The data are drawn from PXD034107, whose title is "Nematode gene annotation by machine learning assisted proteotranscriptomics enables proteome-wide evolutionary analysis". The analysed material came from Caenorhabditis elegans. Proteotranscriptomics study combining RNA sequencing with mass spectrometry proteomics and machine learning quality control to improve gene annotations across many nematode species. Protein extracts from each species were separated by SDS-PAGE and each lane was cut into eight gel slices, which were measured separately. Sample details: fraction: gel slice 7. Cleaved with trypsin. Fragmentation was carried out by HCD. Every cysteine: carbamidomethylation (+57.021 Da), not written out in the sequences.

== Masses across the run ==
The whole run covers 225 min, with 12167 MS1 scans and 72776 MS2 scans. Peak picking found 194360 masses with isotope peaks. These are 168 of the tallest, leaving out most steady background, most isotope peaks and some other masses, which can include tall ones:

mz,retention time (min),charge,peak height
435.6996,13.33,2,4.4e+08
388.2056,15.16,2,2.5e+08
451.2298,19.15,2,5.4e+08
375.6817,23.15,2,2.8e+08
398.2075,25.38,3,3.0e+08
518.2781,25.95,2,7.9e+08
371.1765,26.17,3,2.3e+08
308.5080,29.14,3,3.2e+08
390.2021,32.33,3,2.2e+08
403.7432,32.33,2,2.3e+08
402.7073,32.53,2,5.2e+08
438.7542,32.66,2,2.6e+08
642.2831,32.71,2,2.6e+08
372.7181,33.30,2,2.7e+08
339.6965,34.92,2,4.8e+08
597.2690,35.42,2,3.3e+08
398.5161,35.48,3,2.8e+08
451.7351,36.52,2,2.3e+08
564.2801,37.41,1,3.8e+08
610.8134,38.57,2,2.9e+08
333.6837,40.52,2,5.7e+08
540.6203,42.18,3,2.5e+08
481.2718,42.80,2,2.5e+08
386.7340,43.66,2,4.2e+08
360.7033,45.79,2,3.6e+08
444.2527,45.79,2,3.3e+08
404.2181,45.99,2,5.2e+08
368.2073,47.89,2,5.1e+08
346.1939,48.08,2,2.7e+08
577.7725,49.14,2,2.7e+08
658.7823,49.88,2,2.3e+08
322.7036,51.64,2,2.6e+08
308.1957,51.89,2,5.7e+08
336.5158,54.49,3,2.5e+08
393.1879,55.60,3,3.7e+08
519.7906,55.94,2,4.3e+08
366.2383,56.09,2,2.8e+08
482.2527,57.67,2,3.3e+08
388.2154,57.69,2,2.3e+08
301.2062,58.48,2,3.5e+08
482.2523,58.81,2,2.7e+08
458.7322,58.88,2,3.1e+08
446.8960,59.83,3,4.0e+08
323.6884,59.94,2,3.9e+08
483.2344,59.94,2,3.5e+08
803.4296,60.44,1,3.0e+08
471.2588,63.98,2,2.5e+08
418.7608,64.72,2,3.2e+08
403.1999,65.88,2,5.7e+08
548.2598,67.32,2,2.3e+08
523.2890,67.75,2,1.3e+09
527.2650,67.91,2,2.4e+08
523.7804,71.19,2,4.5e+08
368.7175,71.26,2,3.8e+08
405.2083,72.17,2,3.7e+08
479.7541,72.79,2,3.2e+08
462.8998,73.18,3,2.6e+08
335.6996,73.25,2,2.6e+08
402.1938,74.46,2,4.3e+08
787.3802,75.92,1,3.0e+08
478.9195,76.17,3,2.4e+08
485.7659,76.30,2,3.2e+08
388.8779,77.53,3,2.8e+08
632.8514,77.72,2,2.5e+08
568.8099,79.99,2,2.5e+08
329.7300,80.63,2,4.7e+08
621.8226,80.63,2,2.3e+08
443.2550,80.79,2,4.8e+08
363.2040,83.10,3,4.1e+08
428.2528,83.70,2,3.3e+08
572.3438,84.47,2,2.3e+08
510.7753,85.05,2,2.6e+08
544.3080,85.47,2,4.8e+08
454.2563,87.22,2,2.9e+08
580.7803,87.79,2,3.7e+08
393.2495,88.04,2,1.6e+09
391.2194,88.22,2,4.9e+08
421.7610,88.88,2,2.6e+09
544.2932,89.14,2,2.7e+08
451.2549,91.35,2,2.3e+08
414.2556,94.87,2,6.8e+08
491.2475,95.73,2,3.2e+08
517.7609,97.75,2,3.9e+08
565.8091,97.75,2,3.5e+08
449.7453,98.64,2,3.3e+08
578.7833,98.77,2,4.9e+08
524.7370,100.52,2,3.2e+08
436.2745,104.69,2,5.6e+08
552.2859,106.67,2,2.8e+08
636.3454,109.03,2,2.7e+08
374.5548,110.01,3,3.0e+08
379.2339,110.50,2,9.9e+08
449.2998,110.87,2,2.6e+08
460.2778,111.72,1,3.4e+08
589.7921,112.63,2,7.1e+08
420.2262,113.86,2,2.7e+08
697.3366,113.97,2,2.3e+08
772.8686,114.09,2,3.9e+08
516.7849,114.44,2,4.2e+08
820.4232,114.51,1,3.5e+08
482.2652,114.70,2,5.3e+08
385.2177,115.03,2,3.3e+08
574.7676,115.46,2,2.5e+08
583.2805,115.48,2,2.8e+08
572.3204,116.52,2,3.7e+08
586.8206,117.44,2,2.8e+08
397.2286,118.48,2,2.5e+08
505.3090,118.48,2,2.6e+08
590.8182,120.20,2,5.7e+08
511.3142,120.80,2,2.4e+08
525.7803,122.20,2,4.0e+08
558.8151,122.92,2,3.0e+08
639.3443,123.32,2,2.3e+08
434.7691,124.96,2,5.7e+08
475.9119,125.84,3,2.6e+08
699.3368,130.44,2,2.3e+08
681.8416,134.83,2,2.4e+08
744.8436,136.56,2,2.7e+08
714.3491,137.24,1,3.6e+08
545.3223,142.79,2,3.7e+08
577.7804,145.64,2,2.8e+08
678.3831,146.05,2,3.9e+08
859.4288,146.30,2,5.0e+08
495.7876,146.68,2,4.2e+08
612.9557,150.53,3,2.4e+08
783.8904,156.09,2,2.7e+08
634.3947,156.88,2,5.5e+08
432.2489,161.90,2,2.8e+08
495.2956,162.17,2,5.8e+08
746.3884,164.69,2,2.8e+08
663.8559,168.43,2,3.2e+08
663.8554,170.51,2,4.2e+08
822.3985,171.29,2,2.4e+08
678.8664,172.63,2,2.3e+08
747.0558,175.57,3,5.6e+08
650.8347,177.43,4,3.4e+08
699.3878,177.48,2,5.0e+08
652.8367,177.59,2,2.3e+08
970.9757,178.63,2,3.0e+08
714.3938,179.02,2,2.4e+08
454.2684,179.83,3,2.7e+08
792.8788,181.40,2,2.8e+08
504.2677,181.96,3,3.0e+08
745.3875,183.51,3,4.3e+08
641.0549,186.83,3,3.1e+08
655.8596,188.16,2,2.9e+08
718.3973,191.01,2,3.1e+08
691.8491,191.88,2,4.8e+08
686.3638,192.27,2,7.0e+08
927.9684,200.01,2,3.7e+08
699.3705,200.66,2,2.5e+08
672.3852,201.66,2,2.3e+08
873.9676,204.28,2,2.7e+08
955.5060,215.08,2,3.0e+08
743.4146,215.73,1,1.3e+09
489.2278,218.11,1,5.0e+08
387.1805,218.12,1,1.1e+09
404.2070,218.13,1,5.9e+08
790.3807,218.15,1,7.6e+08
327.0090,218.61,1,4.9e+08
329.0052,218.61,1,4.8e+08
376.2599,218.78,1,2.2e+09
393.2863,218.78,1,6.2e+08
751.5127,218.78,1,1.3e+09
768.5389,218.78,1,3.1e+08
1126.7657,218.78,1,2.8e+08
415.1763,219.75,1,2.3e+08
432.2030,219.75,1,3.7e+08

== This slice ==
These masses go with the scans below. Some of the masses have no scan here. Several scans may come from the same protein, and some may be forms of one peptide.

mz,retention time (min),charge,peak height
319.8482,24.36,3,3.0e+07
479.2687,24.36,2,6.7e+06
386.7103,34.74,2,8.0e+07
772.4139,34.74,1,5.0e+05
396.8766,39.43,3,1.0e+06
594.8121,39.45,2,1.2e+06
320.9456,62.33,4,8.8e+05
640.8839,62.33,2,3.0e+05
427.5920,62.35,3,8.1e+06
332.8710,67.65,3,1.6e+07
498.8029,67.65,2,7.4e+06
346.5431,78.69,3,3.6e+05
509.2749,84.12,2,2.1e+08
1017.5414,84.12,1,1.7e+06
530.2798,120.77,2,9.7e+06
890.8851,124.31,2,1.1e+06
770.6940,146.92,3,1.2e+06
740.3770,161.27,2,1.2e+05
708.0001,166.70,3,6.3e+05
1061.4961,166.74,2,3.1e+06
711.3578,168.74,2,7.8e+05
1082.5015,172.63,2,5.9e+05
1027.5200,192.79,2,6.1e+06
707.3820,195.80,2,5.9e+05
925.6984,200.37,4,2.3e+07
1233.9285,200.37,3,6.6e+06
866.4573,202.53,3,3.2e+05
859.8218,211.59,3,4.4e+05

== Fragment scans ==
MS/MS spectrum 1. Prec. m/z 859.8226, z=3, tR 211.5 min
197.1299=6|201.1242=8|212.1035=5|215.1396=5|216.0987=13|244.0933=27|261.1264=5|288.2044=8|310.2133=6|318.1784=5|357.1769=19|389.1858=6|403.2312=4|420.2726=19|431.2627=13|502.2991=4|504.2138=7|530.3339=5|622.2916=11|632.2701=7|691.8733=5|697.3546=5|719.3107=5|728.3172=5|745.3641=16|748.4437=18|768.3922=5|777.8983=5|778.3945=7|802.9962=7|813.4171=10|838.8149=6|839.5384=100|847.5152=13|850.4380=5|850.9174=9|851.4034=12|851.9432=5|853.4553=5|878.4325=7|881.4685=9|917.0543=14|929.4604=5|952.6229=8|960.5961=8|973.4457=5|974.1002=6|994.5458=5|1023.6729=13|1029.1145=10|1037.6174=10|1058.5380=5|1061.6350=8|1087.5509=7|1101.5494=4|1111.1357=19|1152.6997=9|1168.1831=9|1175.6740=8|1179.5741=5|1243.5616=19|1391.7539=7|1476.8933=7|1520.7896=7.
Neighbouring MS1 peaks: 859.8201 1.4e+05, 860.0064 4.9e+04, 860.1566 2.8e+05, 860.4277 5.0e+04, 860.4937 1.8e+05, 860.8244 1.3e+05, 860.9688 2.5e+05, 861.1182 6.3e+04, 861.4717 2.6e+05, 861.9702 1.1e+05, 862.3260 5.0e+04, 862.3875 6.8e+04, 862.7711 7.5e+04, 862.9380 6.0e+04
Interpreted peaks:
318.18 y3 +GNK
431.26 y4 +L
530.33 y5 +V
839.54 y8 +PVL
420.27 y8 2+
952.62 y9 +I
1023.67 y10 +A
1476.89 y14
803.00 y15 2+ +K
917.05 y17 2+ +LD
1037.62 y19 2+ +QL
1111.14 y20 2+ +M[+15.9949]
244.09 b2 +NE
357.18 b3 +L
504.21 b4 +M[+15.9949]
632.27 b5 +Q
745.36 b6 +L
1101.55 b9 +LDK
777.90 b13 2+
813.42 b14 2+ +A
1029.11 y19-NH3 2+
728.32 b6-NH3
216.10 a2
197.13 int(PV)
261.13 int(LM[+15.9949])
310.21 int(IPV)
389.19 int(LM[+15.9949]Q)
778.39 b13 2+ iso1
Peptide call: NELM[+15.9949]QLLDKPQLDAIPVLVLGNK (0.99)

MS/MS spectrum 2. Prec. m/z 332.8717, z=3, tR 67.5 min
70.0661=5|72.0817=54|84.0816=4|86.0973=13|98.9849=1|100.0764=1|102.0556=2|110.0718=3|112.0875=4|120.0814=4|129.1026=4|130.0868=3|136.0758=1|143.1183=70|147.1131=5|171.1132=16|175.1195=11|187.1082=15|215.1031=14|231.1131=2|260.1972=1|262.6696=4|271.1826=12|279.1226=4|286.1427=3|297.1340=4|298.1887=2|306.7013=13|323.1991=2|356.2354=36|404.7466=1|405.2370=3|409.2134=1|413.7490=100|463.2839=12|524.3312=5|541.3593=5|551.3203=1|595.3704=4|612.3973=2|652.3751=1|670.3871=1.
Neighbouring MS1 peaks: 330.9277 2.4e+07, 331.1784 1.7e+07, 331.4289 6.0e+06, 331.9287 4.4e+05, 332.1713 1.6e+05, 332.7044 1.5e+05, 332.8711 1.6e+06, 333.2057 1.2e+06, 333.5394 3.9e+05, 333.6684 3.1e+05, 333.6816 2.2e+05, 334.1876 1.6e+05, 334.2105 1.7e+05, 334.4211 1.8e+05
Interpreted peaks:
175.12 y1 +R
541.36 y4 +PLR
271.18 y4 2+
612.40 y5 +A
306.70 y5 2+
356.24 y6 2+ +V
413.75 y7 2+ +D
463.28 y8 2+ +V
171.11 b2 +AV
286.14 b3 +D
524.33 y4-NH3
262.67 y4-NH3 2+
595.37 y5-NH3
298.19 y5-NH3 2+
404.75 y7-H2O 2+
405.24 y7-NH3 2+
143.12 a2
187.11 int(VD-CO)
215.10 int(VD)
70.07 P immonium
72.08 V immonium
86.10 L/I immonium
112.09 R-NH3 immonium
Peptide call: AVDVAPLRR (0.99)

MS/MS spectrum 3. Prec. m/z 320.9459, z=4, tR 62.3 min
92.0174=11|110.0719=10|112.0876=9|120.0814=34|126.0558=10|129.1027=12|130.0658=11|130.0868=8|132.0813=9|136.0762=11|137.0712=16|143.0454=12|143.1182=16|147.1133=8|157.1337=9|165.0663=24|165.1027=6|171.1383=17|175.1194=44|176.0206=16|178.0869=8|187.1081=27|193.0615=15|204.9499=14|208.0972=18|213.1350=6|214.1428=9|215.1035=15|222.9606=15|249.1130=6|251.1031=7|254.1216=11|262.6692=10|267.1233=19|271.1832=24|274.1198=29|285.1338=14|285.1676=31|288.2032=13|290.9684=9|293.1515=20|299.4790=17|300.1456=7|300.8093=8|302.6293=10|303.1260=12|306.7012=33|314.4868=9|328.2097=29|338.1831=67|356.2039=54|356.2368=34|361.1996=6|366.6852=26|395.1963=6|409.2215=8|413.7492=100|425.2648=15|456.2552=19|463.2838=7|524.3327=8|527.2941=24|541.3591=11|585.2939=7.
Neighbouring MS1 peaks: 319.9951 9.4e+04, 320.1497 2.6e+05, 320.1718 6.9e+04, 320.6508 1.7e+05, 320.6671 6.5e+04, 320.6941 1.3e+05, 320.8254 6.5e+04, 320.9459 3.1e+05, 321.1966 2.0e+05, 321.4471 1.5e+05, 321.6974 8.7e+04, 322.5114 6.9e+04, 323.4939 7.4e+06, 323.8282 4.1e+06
Against scan 2, the neutral mass is about 284.16 Da heavier. Shared peaks include scan 2's y1, y4, y4 2+, y5 2+, y6 2+, y7 2+ and y8 2+.
Interpreted peaks:
175.12 y1 +R
541.36 y4 +PLR
271.18 y4 2+
306.70 y5 2+ +A
356.24 y6 2+ +V
413.75 y7 2+ +D
463.28 y8 2+ +V
285.17 b2 +RQ
356.20 b3 +A
214.14 y3-NH3 2+
524.33 y4-NH3
262.67 y4-NH3 2+
328.21 a3
112.09 R-NH3 immonium
Peptide call: RQAVDVAPLRR (0.99)

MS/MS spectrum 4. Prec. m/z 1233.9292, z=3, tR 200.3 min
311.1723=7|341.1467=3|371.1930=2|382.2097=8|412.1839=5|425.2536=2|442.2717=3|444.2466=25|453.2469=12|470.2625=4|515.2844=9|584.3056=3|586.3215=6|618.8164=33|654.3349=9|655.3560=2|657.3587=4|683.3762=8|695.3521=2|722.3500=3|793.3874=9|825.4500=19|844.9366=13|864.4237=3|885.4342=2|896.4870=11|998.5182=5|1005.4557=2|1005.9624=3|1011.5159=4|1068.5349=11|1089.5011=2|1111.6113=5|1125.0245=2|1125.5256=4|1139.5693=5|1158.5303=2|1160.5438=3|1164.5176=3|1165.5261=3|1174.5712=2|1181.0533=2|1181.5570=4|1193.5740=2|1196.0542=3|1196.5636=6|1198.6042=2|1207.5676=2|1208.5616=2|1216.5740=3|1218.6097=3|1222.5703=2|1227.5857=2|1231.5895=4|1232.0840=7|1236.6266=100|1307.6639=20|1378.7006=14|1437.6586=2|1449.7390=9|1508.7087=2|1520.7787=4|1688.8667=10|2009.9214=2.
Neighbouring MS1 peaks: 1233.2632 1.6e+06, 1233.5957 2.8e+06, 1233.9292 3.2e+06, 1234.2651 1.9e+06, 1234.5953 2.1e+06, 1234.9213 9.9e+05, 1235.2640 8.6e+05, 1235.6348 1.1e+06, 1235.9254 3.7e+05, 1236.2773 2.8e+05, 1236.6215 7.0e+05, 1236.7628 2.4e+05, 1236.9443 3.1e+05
Interpreted peaks:
1236.63 y11
618.82 y11 2+
1307.66 y12 +A
654.33 y12 2+
1378.70 y13 +A
1218.61 y11-H2O
Peptide call: EEGEAFAREHGLVFMETSAKTAANVEEAFIDTAK with an M+1 precursor (0.30)

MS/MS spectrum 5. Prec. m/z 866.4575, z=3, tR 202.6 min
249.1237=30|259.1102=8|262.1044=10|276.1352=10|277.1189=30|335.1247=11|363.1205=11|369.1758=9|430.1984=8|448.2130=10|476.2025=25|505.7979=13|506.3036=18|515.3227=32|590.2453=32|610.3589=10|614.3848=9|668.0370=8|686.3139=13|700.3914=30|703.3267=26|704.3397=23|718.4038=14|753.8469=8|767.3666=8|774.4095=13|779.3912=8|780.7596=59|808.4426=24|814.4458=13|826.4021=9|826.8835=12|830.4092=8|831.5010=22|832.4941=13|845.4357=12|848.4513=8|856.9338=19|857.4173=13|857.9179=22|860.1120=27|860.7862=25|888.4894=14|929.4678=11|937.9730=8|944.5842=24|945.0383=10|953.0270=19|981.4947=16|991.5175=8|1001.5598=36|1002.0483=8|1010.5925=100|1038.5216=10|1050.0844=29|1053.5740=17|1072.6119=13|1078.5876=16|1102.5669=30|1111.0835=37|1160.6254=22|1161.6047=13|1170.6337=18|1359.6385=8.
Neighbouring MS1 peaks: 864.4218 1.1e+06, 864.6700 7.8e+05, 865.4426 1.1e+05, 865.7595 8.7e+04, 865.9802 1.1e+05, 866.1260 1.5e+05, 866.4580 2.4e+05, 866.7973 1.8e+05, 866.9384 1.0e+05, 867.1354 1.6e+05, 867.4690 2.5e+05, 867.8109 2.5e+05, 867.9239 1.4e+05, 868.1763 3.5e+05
Interpreted peaks:
718.40 y6
831.50 y7 +L
944.58 y8 +I
610.36 y10 2+ +FQ
888.49 y15 2+
945.04 y16 2+ +L
1053.57 y18 2+ +GC
1111.08 y19 2+ +D
1160.63 y20 2+ +V
277.12 b2 +EF
826.88 b14 2+
700.39 y6-H2O
1102.57 y19-NH3 2+
259.11 b2-H2O
1359.64 b12-H2O
753.85 b13-H2O 2+
981.49 b17-H2O 2+
1038.52 b18-H2O 2+
249.12 a2
860.11 precursor-H2O 3+
Peptide call: EFVDGCLADKELFQILTNEVKK with an M+1 precursor (0.90)

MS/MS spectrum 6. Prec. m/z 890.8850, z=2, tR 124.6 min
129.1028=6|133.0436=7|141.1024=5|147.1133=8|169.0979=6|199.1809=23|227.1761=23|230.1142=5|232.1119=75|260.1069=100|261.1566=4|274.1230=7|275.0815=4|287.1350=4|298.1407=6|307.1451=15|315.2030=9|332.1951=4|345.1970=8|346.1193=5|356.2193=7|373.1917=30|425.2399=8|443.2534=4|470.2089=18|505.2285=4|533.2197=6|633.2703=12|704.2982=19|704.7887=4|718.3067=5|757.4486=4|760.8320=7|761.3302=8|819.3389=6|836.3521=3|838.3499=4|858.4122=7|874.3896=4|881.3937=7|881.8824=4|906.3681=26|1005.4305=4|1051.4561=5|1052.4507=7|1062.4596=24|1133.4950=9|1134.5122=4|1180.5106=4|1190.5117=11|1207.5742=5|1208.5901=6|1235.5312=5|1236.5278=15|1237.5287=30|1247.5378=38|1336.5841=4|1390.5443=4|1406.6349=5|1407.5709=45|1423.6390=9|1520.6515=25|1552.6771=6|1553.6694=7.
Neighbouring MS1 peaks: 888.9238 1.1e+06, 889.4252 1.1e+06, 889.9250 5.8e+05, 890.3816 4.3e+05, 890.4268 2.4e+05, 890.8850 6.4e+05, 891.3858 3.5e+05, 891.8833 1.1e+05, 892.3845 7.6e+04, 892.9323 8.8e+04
Interpreted peaks:
147.11 y1 +K
307.15 y2 +C
470.21 y3 +Y
633.27 y4 +Y
819.34 y6 +DA
906.37 y7 +S
1005.43 y8 +V
1062.46 y9 +G
1133.50 y10 +A
1190.51 y11 +G
1247.54 y12 +G
1407.57 y13 +C
1520.65 y14 +I
760.83 y14 2+
260.11 b2 +CV
373.19 b3 +I
533.22 b4 +C
718.31 b7 +GGA
874.39 b9 +GV
129.10 y1-H2O
1390.54 y13-NH3
133.04 a1
232.11 a2
345.20 a3
505.23 a4
274.12 int(IC)
275.08 int(CGG)
346.12 int(CGGA)
761.33 y14 2+ iso1
Peptide call: CVICGGAGVSDAYYCK with an M+1 precursor (0.99)

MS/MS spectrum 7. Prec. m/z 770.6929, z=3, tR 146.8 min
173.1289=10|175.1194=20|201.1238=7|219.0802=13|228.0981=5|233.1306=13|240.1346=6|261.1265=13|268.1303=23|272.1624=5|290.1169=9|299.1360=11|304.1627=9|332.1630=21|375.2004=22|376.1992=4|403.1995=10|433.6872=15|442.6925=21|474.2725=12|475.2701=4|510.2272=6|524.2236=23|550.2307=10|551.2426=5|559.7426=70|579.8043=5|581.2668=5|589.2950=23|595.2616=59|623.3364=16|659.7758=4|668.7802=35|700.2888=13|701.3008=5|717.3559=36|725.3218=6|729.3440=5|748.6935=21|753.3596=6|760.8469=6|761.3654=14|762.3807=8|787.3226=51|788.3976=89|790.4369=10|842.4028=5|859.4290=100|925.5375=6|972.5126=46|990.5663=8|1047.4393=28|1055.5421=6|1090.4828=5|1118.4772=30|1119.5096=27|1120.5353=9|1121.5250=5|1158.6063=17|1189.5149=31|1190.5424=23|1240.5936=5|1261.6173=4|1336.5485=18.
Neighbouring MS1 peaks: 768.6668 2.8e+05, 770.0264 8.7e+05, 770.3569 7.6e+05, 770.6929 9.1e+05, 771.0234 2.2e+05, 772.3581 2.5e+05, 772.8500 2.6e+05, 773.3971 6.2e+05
Interpreted peaks:
1121.53 y9
1118.48 b12
559.74 b12 2+
1189.51 b13 +A
595.26 b13 2+
1336.55 b14 +M[+15.9949]
668.78 b14 2+
725.32 b15 2+ +L
240.13 b3-H2O
659.78 b14-H2O 2+
1090.48 a12
332.16 int(AM[+15.9949]L)
Peptide call: GSLCASGGKDGQAM[+15.9949]LWDLNEGK (0.35)

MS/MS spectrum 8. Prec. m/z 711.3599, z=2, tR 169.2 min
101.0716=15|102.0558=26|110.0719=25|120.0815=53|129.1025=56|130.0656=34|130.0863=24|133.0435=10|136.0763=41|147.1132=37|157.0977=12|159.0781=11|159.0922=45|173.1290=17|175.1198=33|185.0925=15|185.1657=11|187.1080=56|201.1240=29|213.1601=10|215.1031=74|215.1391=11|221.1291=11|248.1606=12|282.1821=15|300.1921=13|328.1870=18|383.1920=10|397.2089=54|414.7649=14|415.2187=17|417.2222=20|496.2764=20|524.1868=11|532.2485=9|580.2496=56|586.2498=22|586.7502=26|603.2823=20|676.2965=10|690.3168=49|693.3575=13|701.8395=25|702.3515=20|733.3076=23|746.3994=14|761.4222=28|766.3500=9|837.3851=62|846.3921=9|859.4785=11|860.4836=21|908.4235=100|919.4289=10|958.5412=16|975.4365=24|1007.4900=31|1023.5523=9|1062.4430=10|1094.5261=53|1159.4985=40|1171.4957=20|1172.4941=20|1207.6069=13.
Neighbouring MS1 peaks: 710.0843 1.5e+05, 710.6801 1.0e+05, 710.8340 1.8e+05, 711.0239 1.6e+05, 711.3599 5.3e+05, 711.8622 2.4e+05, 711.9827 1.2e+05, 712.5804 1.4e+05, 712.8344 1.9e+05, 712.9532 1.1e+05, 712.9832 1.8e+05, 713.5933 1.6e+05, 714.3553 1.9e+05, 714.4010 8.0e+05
Interpreted peaks:
417.22 y3 +NRQ
532.25 y4 +D
603.28 y5 +A
690.32 y6 +S
837.39 y7 +F
908.42 y8 +A
1007.49 y9 +V
1094.53 y10 +S
1207.61 y11 +L
215.10 b2 +DV
328.19 b3 +L
415.22 b4 +S
397.21 b4-H2O
496.28 b5-H2O
187.11 a2
300.19 a3
702.35 precursor-H2O 2+
159.08 int(SA)
173.13 int(LS-CO)
185.17 int(VL-CO)
201.12 int(LS)
213.16 int(VL)
101.07 Q immonium
120.08 F immonium
Peptide call: DVLSVAFSADNRQ (0.99)

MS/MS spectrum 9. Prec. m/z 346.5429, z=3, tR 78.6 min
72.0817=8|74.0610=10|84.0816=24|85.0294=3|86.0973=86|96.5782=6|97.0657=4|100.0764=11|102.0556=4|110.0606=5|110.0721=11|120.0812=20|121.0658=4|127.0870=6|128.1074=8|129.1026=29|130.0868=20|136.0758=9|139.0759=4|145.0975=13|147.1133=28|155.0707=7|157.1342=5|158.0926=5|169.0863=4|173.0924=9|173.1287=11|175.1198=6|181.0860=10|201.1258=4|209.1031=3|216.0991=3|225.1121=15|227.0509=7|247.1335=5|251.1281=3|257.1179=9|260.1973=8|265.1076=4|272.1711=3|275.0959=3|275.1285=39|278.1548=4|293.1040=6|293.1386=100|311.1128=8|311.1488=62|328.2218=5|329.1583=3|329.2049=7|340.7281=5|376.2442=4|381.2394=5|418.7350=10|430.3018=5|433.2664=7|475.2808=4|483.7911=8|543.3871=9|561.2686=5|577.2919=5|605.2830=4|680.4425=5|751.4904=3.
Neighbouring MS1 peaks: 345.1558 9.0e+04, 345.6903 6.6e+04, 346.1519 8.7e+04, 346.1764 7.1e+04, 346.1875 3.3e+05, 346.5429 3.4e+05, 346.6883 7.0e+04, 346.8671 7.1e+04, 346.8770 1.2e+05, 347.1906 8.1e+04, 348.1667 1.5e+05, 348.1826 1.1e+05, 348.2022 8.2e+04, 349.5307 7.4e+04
Interpreted peaks:
147.11 y1 +K
74.06 y1 2+
260.20 y2 +L
430.30 y4 +GI
543.39 y5 +L
680.44 y6 +H
340.73 y6 2+
751.49 y7 +A
376.24 y7 2+
433.27 y8 2+ +N
483.79 y9 2+ +T
173.09 b2 +AT
129.10 y1-H2O
130.09 y1-NH3
475.28 y9-NH3 2+
145.10 a2
84.08 K-NH3 immonium
86.10 L/I immonium
110.07 H immonium
Peptide call: ATNAHLGILK (0.99)

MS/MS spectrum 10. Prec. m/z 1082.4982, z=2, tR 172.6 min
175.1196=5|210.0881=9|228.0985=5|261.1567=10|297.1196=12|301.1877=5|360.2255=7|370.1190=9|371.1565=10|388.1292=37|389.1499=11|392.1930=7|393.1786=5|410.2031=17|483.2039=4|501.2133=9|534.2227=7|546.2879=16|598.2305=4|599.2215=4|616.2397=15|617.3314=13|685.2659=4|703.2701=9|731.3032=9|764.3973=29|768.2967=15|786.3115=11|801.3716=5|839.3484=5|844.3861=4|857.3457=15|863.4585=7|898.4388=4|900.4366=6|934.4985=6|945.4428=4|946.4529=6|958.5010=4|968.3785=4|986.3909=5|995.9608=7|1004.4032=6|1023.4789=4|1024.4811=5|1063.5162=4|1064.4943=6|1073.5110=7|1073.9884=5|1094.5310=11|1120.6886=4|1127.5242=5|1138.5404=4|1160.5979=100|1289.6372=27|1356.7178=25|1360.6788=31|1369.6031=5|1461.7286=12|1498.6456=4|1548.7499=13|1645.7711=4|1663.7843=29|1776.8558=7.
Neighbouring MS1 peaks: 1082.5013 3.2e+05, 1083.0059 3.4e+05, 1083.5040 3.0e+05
Interpreted peaks:
261.16 y2 +NK
360.23 y3 +V
546.29 y5 +GE
617.33 y6 +A
764.40 y7 +F
863.46 y8 +V
934.50 y9 +A
1160.60 y11 +PE
1289.64 y12 +E
1360.68 y13 +A
1461.73 y14 +T
1548.75 y15 +S
1663.78 y16 +D
1776.86 y17 +I
228.10 b2 +[+42.0106]-AN
388.13 b3 +C
501.21 b4 +I
616.24 b5 +D
703.27 b6 +S
1004.40 b9 +TAE
1645.77 y16-H2O
210.09 b2-H2O
370.12 b3-H2O
483.20 b4-H2O
598.23 b5-H2O
599.22 b5-NH3
685.27 b6-H2O
786.31 b7-H2O
857.35 b8-H2O
986.39 b9-H2O
1073.99 precursor-NH3 2+
389.15 int(CID)
Peptide call: [+42.0106]-ANCIDSTAEPEAVFAGEVNK (0.65)

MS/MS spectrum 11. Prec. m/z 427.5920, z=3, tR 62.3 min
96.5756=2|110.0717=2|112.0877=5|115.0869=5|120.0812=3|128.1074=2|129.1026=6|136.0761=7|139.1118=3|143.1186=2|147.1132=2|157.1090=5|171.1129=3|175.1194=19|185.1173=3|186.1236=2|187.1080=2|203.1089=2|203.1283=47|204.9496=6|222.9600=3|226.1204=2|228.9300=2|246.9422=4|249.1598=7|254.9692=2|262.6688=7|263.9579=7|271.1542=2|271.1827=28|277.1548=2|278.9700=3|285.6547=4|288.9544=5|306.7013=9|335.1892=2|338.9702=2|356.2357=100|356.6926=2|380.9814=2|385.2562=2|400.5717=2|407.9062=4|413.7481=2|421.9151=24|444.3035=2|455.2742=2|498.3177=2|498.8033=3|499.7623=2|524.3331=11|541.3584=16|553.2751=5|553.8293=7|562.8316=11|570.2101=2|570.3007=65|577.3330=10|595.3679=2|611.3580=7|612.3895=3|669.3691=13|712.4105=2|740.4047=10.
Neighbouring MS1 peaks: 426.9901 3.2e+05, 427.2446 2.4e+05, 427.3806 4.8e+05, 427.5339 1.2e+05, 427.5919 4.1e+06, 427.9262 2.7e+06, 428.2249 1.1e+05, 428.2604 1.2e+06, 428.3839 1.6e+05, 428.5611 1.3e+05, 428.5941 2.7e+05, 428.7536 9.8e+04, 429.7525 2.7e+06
The same neutral mass as scan 3, in a different charge state and at about the same time. Shared peaks include that scan's y1, y4, y4 2+, y5 2+, y6 2+ and y7 2+.
Interpreted peaks:
175.12 y1 +R
444.30 y3 +LR
541.36 y4 +P
271.18 y4 2+
612.39 y5 +A
306.70 y5 2+
356.24 y6 2+ +V
413.75 y7 2+ +D
498.80 y9 2+ +AV
562.83 y10 2+ +Q
455.27 b4
570.30 b5 +D
285.65 b5 2+
669.37 b6 +V
335.19 b6 2+
740.40 b7 +A
553.83 b10 2+ +PLR
157.11 y1-H2O
524.33 y4-NH3
262.67 y4-NH3 2+
595.37 y5-NH3
553.28 b5-NH3
712.41 a7
421.92 precursor-NH3 3+
143.12 int(AV-CO)
171.11 int(AV)
112.09 R-NH3 immonium
Peptide call: RQAVDVAPLRR (0.99)

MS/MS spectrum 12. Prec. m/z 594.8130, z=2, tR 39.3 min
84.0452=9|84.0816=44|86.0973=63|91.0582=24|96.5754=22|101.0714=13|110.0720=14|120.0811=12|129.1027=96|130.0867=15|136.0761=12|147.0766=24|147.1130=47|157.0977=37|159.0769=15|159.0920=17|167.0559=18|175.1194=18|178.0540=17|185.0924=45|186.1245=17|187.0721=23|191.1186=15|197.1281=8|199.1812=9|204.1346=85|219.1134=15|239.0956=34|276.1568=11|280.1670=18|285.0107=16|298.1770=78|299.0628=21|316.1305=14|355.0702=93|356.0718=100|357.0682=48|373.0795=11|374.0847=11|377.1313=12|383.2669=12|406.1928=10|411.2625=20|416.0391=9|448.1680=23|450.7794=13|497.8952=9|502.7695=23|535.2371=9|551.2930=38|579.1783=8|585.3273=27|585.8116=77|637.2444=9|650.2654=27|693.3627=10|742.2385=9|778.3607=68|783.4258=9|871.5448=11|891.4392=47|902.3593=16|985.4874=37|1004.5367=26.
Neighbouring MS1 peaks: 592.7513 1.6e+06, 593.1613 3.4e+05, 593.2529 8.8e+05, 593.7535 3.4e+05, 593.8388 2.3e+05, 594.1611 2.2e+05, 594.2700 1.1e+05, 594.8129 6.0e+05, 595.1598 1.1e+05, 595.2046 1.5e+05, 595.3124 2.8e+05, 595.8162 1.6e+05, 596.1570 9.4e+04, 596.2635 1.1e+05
Interpreted peaks:
147.11 y1 +K
204.13 y2 +G
406.19 y4 +SD
535.24 y5 +E
650.27 y6 +D
778.36 y7 +K
891.44 y8 +I
1004.54 y9 +L
502.77 y9 2+
551.29 y10 2+ +P
185.09 b2 +SP
298.18 b3 +L
411.26 b4 +I
783.43 b7 +KDE
985.49 b9 +SD
129.10 y1-H2O
130.09 y1-NH3
186.12 y2-H2O
280.17 b3-H2O
157.10 a2
383.27 a4
585.81 precursor-H2O 2+
84.05 E-H2O immonium
84.08 K-NH3 immonium
86.10 L/I immonium
Peptide call: SPLIKDESDGK (0.99)

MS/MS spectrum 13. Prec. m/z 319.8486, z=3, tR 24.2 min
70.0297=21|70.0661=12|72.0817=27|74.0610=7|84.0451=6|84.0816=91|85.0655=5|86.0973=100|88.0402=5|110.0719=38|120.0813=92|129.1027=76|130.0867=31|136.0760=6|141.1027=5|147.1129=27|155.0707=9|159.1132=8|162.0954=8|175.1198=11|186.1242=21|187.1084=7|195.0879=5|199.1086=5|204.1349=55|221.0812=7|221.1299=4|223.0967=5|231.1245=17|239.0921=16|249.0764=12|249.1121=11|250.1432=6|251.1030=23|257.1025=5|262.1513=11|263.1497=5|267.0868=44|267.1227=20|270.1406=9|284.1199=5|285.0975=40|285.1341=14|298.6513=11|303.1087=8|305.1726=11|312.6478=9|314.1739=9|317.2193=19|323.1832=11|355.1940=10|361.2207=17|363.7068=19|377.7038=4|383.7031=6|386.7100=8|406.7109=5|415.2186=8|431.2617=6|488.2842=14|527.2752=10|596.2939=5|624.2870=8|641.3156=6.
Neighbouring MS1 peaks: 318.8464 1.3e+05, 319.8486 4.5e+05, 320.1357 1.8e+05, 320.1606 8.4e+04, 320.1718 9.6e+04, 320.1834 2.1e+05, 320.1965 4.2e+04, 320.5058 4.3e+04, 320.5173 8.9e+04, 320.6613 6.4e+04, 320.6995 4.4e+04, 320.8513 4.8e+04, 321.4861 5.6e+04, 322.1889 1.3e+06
Interpreted peaks:
147.11 y1 +K
74.06 y1 2+
204.13 y2 +G
317.22 y3 +L
159.11 y3 2+
431.26 y4 +N
488.28 y5 +G
386.71 y7 2+ +HF
186.12 b2 +GK
323.18 b3 +H
162.10 b3 2+
527.28 b5 +FG
641.32 b6 +N
377.70 b7 2+ +L
129.10 y1-H2O
130.09 y1-NH3
187.11 y2-NH3
305.17 b3-H2O
624.29 b6-NH3
312.65 b6-NH3 2+
314.17 precursor-NH3 3+
285.13 int(HF)
84.08 K-NH3 immonium
86.10 L/I immonium
110.07 H immonium
120.08 F immonium
Peptide call: GKHFGNLGK (0.99)

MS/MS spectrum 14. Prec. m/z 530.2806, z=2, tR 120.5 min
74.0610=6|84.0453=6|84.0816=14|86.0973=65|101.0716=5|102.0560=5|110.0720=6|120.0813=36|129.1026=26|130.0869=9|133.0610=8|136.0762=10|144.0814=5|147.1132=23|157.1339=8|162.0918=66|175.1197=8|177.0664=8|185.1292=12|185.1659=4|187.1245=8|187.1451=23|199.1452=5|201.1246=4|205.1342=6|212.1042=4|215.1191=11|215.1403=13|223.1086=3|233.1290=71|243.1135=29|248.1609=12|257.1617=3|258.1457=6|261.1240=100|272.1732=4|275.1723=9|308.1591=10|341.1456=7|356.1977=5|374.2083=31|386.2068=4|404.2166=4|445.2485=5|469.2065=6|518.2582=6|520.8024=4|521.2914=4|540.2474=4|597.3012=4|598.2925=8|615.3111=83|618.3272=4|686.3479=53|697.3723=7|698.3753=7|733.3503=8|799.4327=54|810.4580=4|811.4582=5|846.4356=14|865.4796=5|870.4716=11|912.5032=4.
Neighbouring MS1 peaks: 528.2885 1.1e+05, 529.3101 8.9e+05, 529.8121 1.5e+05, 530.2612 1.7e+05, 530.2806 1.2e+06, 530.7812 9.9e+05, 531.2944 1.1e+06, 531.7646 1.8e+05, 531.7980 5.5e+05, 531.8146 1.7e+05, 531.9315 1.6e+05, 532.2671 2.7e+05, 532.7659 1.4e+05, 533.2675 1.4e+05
Interpreted peaks:
147.11 y1 +K
275.17 y2 +Q
404.22 y3 +E
518.26 y4 +N
615.31 y5 +P
308.16 y5 2+
686.35 y6 +A
799.43 y7 +L
870.47 y8 +A
261.12 b2 +[+42.0106]-FA
374.21 b3 +L
445.25 b4 +A
129.10 y1-H2O
130.09 y1-NH3
257.16 y2-H2O
258.15 y2-NH3
386.21 y3-H2O
597.30 y5-H2O
243.11 b2-H2O
356.20 b3-H2O
162.09 a1
233.13 a2
157.13 int(AL-CO)
185.13 int(AL)
212.10 int(PN)
341.15 int(PNE)
469.21 int(PNEQ)
84.05 E-H2O immonium
84.08 K-NH3 immonium
86.10 L/I immonium
101.07 Q immonium
102.06 E immonium
120.08 F immonium
Peptide call: [+42.0106]-FALAPNEQK (0.80)

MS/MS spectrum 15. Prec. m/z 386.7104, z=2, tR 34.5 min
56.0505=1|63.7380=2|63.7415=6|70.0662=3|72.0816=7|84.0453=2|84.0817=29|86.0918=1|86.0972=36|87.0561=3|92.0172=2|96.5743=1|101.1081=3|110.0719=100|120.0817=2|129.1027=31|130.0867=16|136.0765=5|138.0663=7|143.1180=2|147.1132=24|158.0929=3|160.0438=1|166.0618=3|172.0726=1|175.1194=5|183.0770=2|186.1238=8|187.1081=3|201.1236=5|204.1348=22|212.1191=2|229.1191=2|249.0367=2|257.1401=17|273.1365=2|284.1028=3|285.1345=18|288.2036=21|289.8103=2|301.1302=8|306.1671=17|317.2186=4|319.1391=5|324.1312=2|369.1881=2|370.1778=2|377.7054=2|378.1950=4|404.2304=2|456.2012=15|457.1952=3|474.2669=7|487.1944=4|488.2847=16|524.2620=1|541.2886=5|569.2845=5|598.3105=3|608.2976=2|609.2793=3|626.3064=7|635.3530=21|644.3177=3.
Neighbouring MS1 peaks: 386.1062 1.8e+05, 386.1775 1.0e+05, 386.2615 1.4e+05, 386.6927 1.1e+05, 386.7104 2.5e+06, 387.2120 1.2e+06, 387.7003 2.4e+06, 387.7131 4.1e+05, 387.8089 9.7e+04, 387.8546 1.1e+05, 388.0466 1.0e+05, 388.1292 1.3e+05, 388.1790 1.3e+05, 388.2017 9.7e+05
Relative to scan 13, this peptide measures about 185.12 Da lighter. Recurring here: that scan's y1, y2, y3 and y5. Shifted by that mass: scan 13's b6 to 456.20 (b4 here).
Interpreted peaks:
147.11 y1 +K
204.13 y2 +G
317.22 y3 +L
488.28 y5 +GN
635.35 y6 +F
285.13 b2 +HF
456.20 b4 +GN
569.28 b5 +L
626.31 b6 +G
129.10 y1-H2O
130.09 y1-NH3
186.12 y2-H2O
187.11 y2-NH3
608.30 b6-H2O
609.28 b6-NH3
257.14 a2
541.29 a5
598.31 a6
377.71 precursor-H2O 2+
378.20 precursor-NH3 2+
172.07 int(GN)
319.14 int(FGN)
84.08 K-NH3 immonium
86.10 L/I immonium
87.06 N immonium
101.11 K immonium
110.07 H immonium
120.08 F immonium
Peptide call: HFGNLGK (0.95)

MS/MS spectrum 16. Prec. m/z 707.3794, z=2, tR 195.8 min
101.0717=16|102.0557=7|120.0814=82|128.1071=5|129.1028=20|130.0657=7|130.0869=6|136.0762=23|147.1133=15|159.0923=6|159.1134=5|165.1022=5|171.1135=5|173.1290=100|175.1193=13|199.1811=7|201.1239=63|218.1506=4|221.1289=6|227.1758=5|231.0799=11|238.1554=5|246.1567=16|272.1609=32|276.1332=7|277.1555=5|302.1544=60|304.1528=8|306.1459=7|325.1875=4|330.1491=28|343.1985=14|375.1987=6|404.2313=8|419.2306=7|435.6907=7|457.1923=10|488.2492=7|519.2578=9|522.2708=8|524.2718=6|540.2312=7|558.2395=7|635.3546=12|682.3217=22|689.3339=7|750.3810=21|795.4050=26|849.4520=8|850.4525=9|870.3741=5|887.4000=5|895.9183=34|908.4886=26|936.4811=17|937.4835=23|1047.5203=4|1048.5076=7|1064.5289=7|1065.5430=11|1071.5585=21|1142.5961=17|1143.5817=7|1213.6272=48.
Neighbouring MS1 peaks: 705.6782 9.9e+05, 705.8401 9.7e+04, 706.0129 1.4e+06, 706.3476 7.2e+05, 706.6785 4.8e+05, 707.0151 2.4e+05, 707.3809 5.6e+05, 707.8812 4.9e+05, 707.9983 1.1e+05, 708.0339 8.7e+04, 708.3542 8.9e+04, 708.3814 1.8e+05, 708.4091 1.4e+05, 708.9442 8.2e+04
Interpreted peaks:
147.11 y1 +K
218.15 y2 +A
404.23 y3 +W
519.26 y4 +D
682.32 y5 +Y
795.41 y6 +L
908.49 y7 +L
1071.56 y8 +Y
1142.60 y9 +A
272.16 b3 +TIG
343.20 b4 +A
129.10 y1-H2O
130.09 y1-NH3
201.12 y2-NH3
325.19 b4-H2O
488.25 b5-H2O
136.08 Y immonium
159.09 W immonium
Peptide call: TIGAYLLYDWAK (0.99)

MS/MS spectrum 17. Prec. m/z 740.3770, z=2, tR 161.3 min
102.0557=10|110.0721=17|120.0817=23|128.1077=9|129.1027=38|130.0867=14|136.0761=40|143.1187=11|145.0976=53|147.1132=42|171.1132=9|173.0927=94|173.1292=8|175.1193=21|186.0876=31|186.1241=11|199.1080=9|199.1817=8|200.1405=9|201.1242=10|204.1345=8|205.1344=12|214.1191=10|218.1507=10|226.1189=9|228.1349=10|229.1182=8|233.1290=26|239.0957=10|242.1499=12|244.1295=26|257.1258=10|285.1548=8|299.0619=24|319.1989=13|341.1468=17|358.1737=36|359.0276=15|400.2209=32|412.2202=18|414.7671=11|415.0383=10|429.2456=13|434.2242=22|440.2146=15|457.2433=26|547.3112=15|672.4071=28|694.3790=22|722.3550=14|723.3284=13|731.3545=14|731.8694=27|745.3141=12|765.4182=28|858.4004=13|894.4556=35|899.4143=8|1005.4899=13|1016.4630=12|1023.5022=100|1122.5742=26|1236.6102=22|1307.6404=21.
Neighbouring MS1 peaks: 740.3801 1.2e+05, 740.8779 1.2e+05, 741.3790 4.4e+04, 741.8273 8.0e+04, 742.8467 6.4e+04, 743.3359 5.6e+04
Interpreted peaks:
147.11 y1 +K
218.15 y2 +A
319.20 y3 +T
434.22 y4 +D
547.31 y5 +I
694.38 y6 +F
765.42 y7 +A
894.46 y8 +E
1023.50 y9 +E
1122.57 y10 +V
1236.61 y11 +N
1307.64 y12 +A
173.09 b2 +TA
244.13 b3 +A
358.17 b4 +N
457.24 b5 +V
129.10 y1-H2O
130.09 y1-NH3
200.14 y2-H2O
201.12 y2-NH3
1005.49 y9-H2O
226.12 b3-H2O
341.15 b4-NH3
440.21 b5-NH3
145.10 a2
429.25 a5
186.09 int(AN)
186.12 int(NV-CO)
214.12 int(NV)
229.12 int(VE)
257.13 int(AAN)
285.15 int(ANV)
102.06 E immonium
120.08 F immonium
Peptide call: TAANVEEAFIDTAK (0.99)

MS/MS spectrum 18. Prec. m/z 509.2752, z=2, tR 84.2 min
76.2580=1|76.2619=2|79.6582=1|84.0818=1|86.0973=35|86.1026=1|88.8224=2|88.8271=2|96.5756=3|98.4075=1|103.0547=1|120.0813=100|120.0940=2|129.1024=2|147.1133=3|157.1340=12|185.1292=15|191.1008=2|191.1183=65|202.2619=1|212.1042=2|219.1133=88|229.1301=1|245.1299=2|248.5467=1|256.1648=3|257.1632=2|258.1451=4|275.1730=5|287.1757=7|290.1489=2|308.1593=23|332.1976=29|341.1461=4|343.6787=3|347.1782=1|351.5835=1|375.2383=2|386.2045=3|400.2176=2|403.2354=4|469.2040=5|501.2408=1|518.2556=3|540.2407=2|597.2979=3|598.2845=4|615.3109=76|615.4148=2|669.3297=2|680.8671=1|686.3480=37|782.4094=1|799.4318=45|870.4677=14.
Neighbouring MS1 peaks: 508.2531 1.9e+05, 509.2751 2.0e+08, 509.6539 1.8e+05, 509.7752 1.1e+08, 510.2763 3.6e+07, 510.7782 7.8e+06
Interpreted peaks:
147.11 y1 +K
275.17 y2 +Q
518.26 y4 +NE
615.31 y5 +P
308.16 y5 2+
686.35 y6 +A
343.68 y6 2+
799.43 y7 +L
400.22 y7 2+
870.47 y8 +A
219.11 b2 +FA
332.20 b3 +L
403.24 b4 +A
129.10 y1-H2O
257.16 y2-H2O
258.15 y2-NH3
386.20 y3-H2O
598.28 y5-NH3
782.41 y7-NH3
597.30 b6-NH3
191.12 a2
375.24 a4
157.13 int(AL-CO)
185.13 int(AL)
212.10 int(PN)
256.16 int(ALA)
341.15 int(PNE)
469.20 int(PNEQ)
84.08 K-NH3 immonium
86.10 L/I immonium
120.08 F immonium
Peptide call: FALAPNEQK (0.95)

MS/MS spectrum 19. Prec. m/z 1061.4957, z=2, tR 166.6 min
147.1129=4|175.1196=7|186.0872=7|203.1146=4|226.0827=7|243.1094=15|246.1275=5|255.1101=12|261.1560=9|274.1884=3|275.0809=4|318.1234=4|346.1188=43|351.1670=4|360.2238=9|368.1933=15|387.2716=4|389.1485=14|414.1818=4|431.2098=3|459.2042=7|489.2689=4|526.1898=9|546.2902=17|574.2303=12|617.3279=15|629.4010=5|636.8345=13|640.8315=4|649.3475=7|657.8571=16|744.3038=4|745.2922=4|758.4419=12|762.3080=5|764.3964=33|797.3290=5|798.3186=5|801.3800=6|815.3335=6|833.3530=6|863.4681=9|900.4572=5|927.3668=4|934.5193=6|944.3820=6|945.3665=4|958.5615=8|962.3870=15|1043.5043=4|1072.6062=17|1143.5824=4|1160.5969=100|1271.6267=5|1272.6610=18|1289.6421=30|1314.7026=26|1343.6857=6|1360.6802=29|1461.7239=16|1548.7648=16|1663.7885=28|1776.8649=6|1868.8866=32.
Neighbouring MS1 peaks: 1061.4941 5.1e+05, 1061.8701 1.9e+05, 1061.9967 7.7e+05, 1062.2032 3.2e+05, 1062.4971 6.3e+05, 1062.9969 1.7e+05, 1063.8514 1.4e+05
Interpreted peaks:
147.11 y1 +K
261.16 y2 +N
360.22 y3 +V
489.27 y4 +E
546.29 y5 +G
617.33 y6 +A
764.40 y7 +F
863.47 y8 +V
1160.60 y11 +PEA
1289.64 y12 +E
1360.68 y13 +A
1461.72 y14 +T
1548.76 y15 +S
1663.79 y16 +D
1776.86 y17 +I
186.09 b2 +AN
346.12 b3 +C
459.20 b4 +I
574.23 b5 +D
762.31 b7 +ST
833.35 b8 +A
962.39 b9 +E
1143.58 y11-NH3
1271.63 y12-H2O
744.30 b7-H2O
745.29 b7-NH3
815.33 b8-H2O
944.38 b9-H2O
945.37 b9-NH3
318.12 a3
431.21 a4
275.08 int(NC)
389.15 int(CID)
Peptide call: ANCIDSTAEPEAVFAGEVNK (0.99)

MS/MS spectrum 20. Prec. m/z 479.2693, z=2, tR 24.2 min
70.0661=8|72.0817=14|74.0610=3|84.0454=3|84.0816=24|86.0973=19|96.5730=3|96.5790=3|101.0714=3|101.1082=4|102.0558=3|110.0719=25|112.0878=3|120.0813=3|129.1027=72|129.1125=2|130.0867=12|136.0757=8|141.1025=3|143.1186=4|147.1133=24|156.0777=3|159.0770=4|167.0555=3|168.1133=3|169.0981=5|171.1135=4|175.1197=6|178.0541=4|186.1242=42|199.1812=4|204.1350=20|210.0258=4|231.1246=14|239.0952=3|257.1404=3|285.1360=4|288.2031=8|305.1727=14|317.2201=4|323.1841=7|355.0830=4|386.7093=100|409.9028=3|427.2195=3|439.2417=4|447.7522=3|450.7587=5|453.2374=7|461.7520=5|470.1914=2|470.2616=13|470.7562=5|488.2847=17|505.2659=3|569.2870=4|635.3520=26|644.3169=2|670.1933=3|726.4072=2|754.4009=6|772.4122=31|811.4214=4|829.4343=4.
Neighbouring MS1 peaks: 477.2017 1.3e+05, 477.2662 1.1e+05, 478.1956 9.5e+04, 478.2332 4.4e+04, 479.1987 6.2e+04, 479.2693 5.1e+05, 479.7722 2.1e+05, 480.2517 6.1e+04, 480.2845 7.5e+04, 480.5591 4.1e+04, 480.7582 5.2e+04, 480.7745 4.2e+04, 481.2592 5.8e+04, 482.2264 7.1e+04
Same neutral mass as scan 13, at another charge and at about the same time. Shared peaks include scan 13's b2, b3, y1, y2, y3, y5 and y7 2+.
Interpreted peaks:
147.11 y1 +K
204.14 y2 +G
317.22 y3 +L
488.28 y5 +GN
635.35 y6 +F
772.41 y7 +H
386.71 y7 2+
450.76 y8 2+ +K
186.12 b2 +GK
323.18 b3 +H
754.40 b7
811.42 b8 +G
129.10 y1-H2O
130.09 y1-NH3
168.11 b2-H2O
169.10 b2-NH3
305.17 b3-H2O
726.41 a7
470.26 precursor-H2O 2+
470.76 precursor-NH3 2+
143.12 int(LG-CO)
171.11 int(LG)
257.14 int(HF-CO)
285.14 int(HF)
84.08 K-NH3 immonium
86.10 L/I immonium
101.11 K immonium
110.07 H immonium
120.08 F immonium
Peptide call: GKHFGNLGK (0.99)

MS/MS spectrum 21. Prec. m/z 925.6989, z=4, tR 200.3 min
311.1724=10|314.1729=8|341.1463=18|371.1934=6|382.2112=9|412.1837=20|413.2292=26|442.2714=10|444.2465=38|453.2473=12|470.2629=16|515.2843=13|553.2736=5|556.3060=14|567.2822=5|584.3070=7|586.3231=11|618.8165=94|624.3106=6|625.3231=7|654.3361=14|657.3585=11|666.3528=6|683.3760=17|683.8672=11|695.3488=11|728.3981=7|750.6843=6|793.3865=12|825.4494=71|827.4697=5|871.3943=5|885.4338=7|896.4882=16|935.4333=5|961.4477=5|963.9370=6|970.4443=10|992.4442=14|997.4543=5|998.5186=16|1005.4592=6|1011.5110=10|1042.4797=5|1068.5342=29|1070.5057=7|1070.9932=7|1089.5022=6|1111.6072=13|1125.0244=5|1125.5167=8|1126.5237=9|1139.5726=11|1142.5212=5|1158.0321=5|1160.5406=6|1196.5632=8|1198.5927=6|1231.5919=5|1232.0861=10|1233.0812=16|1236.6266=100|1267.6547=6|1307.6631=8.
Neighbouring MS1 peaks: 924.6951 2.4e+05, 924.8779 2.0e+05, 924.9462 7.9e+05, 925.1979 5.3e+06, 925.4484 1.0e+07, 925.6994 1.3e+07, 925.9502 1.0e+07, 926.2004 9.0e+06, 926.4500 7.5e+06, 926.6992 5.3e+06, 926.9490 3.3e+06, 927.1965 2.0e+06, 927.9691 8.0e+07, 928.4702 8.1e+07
Interpreted peaks: none made
Peptide call: not identified

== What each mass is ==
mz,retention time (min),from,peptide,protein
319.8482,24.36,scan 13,GKHFGNLGK,Cytochrome b-c1 complex subunit 8 (Q21817)
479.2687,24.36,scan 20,GKHFGNLGK,Cytochrome b-c1 complex subunit 8 (Q21817)
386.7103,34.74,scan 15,HFGNLGK,Cytochrome b-c1 complex subunit 8 (Q21817)
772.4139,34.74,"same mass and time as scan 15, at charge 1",HFGNLGK,Cytochrome b-c1 complex subunit 8 (Q21817)
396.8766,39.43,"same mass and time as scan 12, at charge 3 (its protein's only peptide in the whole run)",SPLIKDESDGK,hsp-25 (rests on one peptide)
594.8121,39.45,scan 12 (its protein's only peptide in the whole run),SPLIKDESDGK,hsp-25 (rests on one peptide)
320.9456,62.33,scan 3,RQAVDVAPLRR,rps-5
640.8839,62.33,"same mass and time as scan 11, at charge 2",RQAVDVAPLRR,rps-5
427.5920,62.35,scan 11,RQAVDVAPLRR,rps-5
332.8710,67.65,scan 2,AVDVAPLRR,rps-5
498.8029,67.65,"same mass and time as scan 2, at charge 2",AVDVAPLRR,rps-5
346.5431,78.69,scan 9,ATNAHLGILK,Developmentally-regulated GTP-binding protein 1 (G5EGL2)
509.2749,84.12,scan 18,FALAPNEQK,Cytochrome b-c1 complex subunit 8 (Q21817)
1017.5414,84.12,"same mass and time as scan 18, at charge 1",FALAPNEQK,Cytochrome b-c1 complex subunit 8 (Q21817)
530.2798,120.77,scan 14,[+42.0106]-FALAPNEQK (uncertain),"Cytochrome b-c1 complex subunit 8 (Q21817), if the peptide is right"
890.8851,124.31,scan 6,CVICGGAGVSDAYYCK with an M+1 precursor,phf-5
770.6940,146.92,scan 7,GSLCASGGKDGQAM[+15.9949]LWDLNEGK (only a guess),"rack-1, if the peptide is right"
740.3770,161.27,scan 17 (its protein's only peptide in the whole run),TAANVEEAFIDTAK,unc-108 (rests on one peptide)
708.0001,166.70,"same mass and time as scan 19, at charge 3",ANCIDSTAEPEAVFAGEVNK,fib-1
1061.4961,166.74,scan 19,ANCIDSTAEPEAVFAGEVNK,fib-1
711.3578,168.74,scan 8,DVLSVAFSADNRQ,rack-1
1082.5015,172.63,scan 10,[+42.0106]-ANCIDSTAEPEAVFAGEVNK (uncertain),"fib-1, if the peptide is right"
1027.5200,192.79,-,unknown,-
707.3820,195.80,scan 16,TIGAYLLYDWAK,Cytochrome b-c1 complex subunit 8 (Q21817)
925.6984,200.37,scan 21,unknown,-
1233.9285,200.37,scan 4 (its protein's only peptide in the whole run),EEGEAFAREHGLVFMETSAKTAANVEEAFIDTAK with an M+1 precursor (only a guess),"unc-108, if the peptide is right (rests on one peptide)"
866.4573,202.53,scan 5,EFVDGCLADKELFQILTNEVKK with an M+1 precursor,ncs-2
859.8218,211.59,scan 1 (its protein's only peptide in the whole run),NELM[+15.9949]QLLDKPQLDAIPVLVLGNK,arl-8 (rests on one peptide)

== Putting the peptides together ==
- Scans 2, 3 and 11: 2 peptides of Small ribosomal subunit protein uS7 (rps-5, P49041, Caenorhabditis elegans). These scans cover residues 142-152 of its 210 residues.
- Scans 13, 15, 16, 18 and 20: 4 peptides of Cytochrome b-c1 complex subunit 8 (CELE_R07E4.3, Q21817, Caenorhabditis elegans). These scans cover residues 9-17, 24-32 and 61-72 of its 90 residues. Scan 14 may belong here too.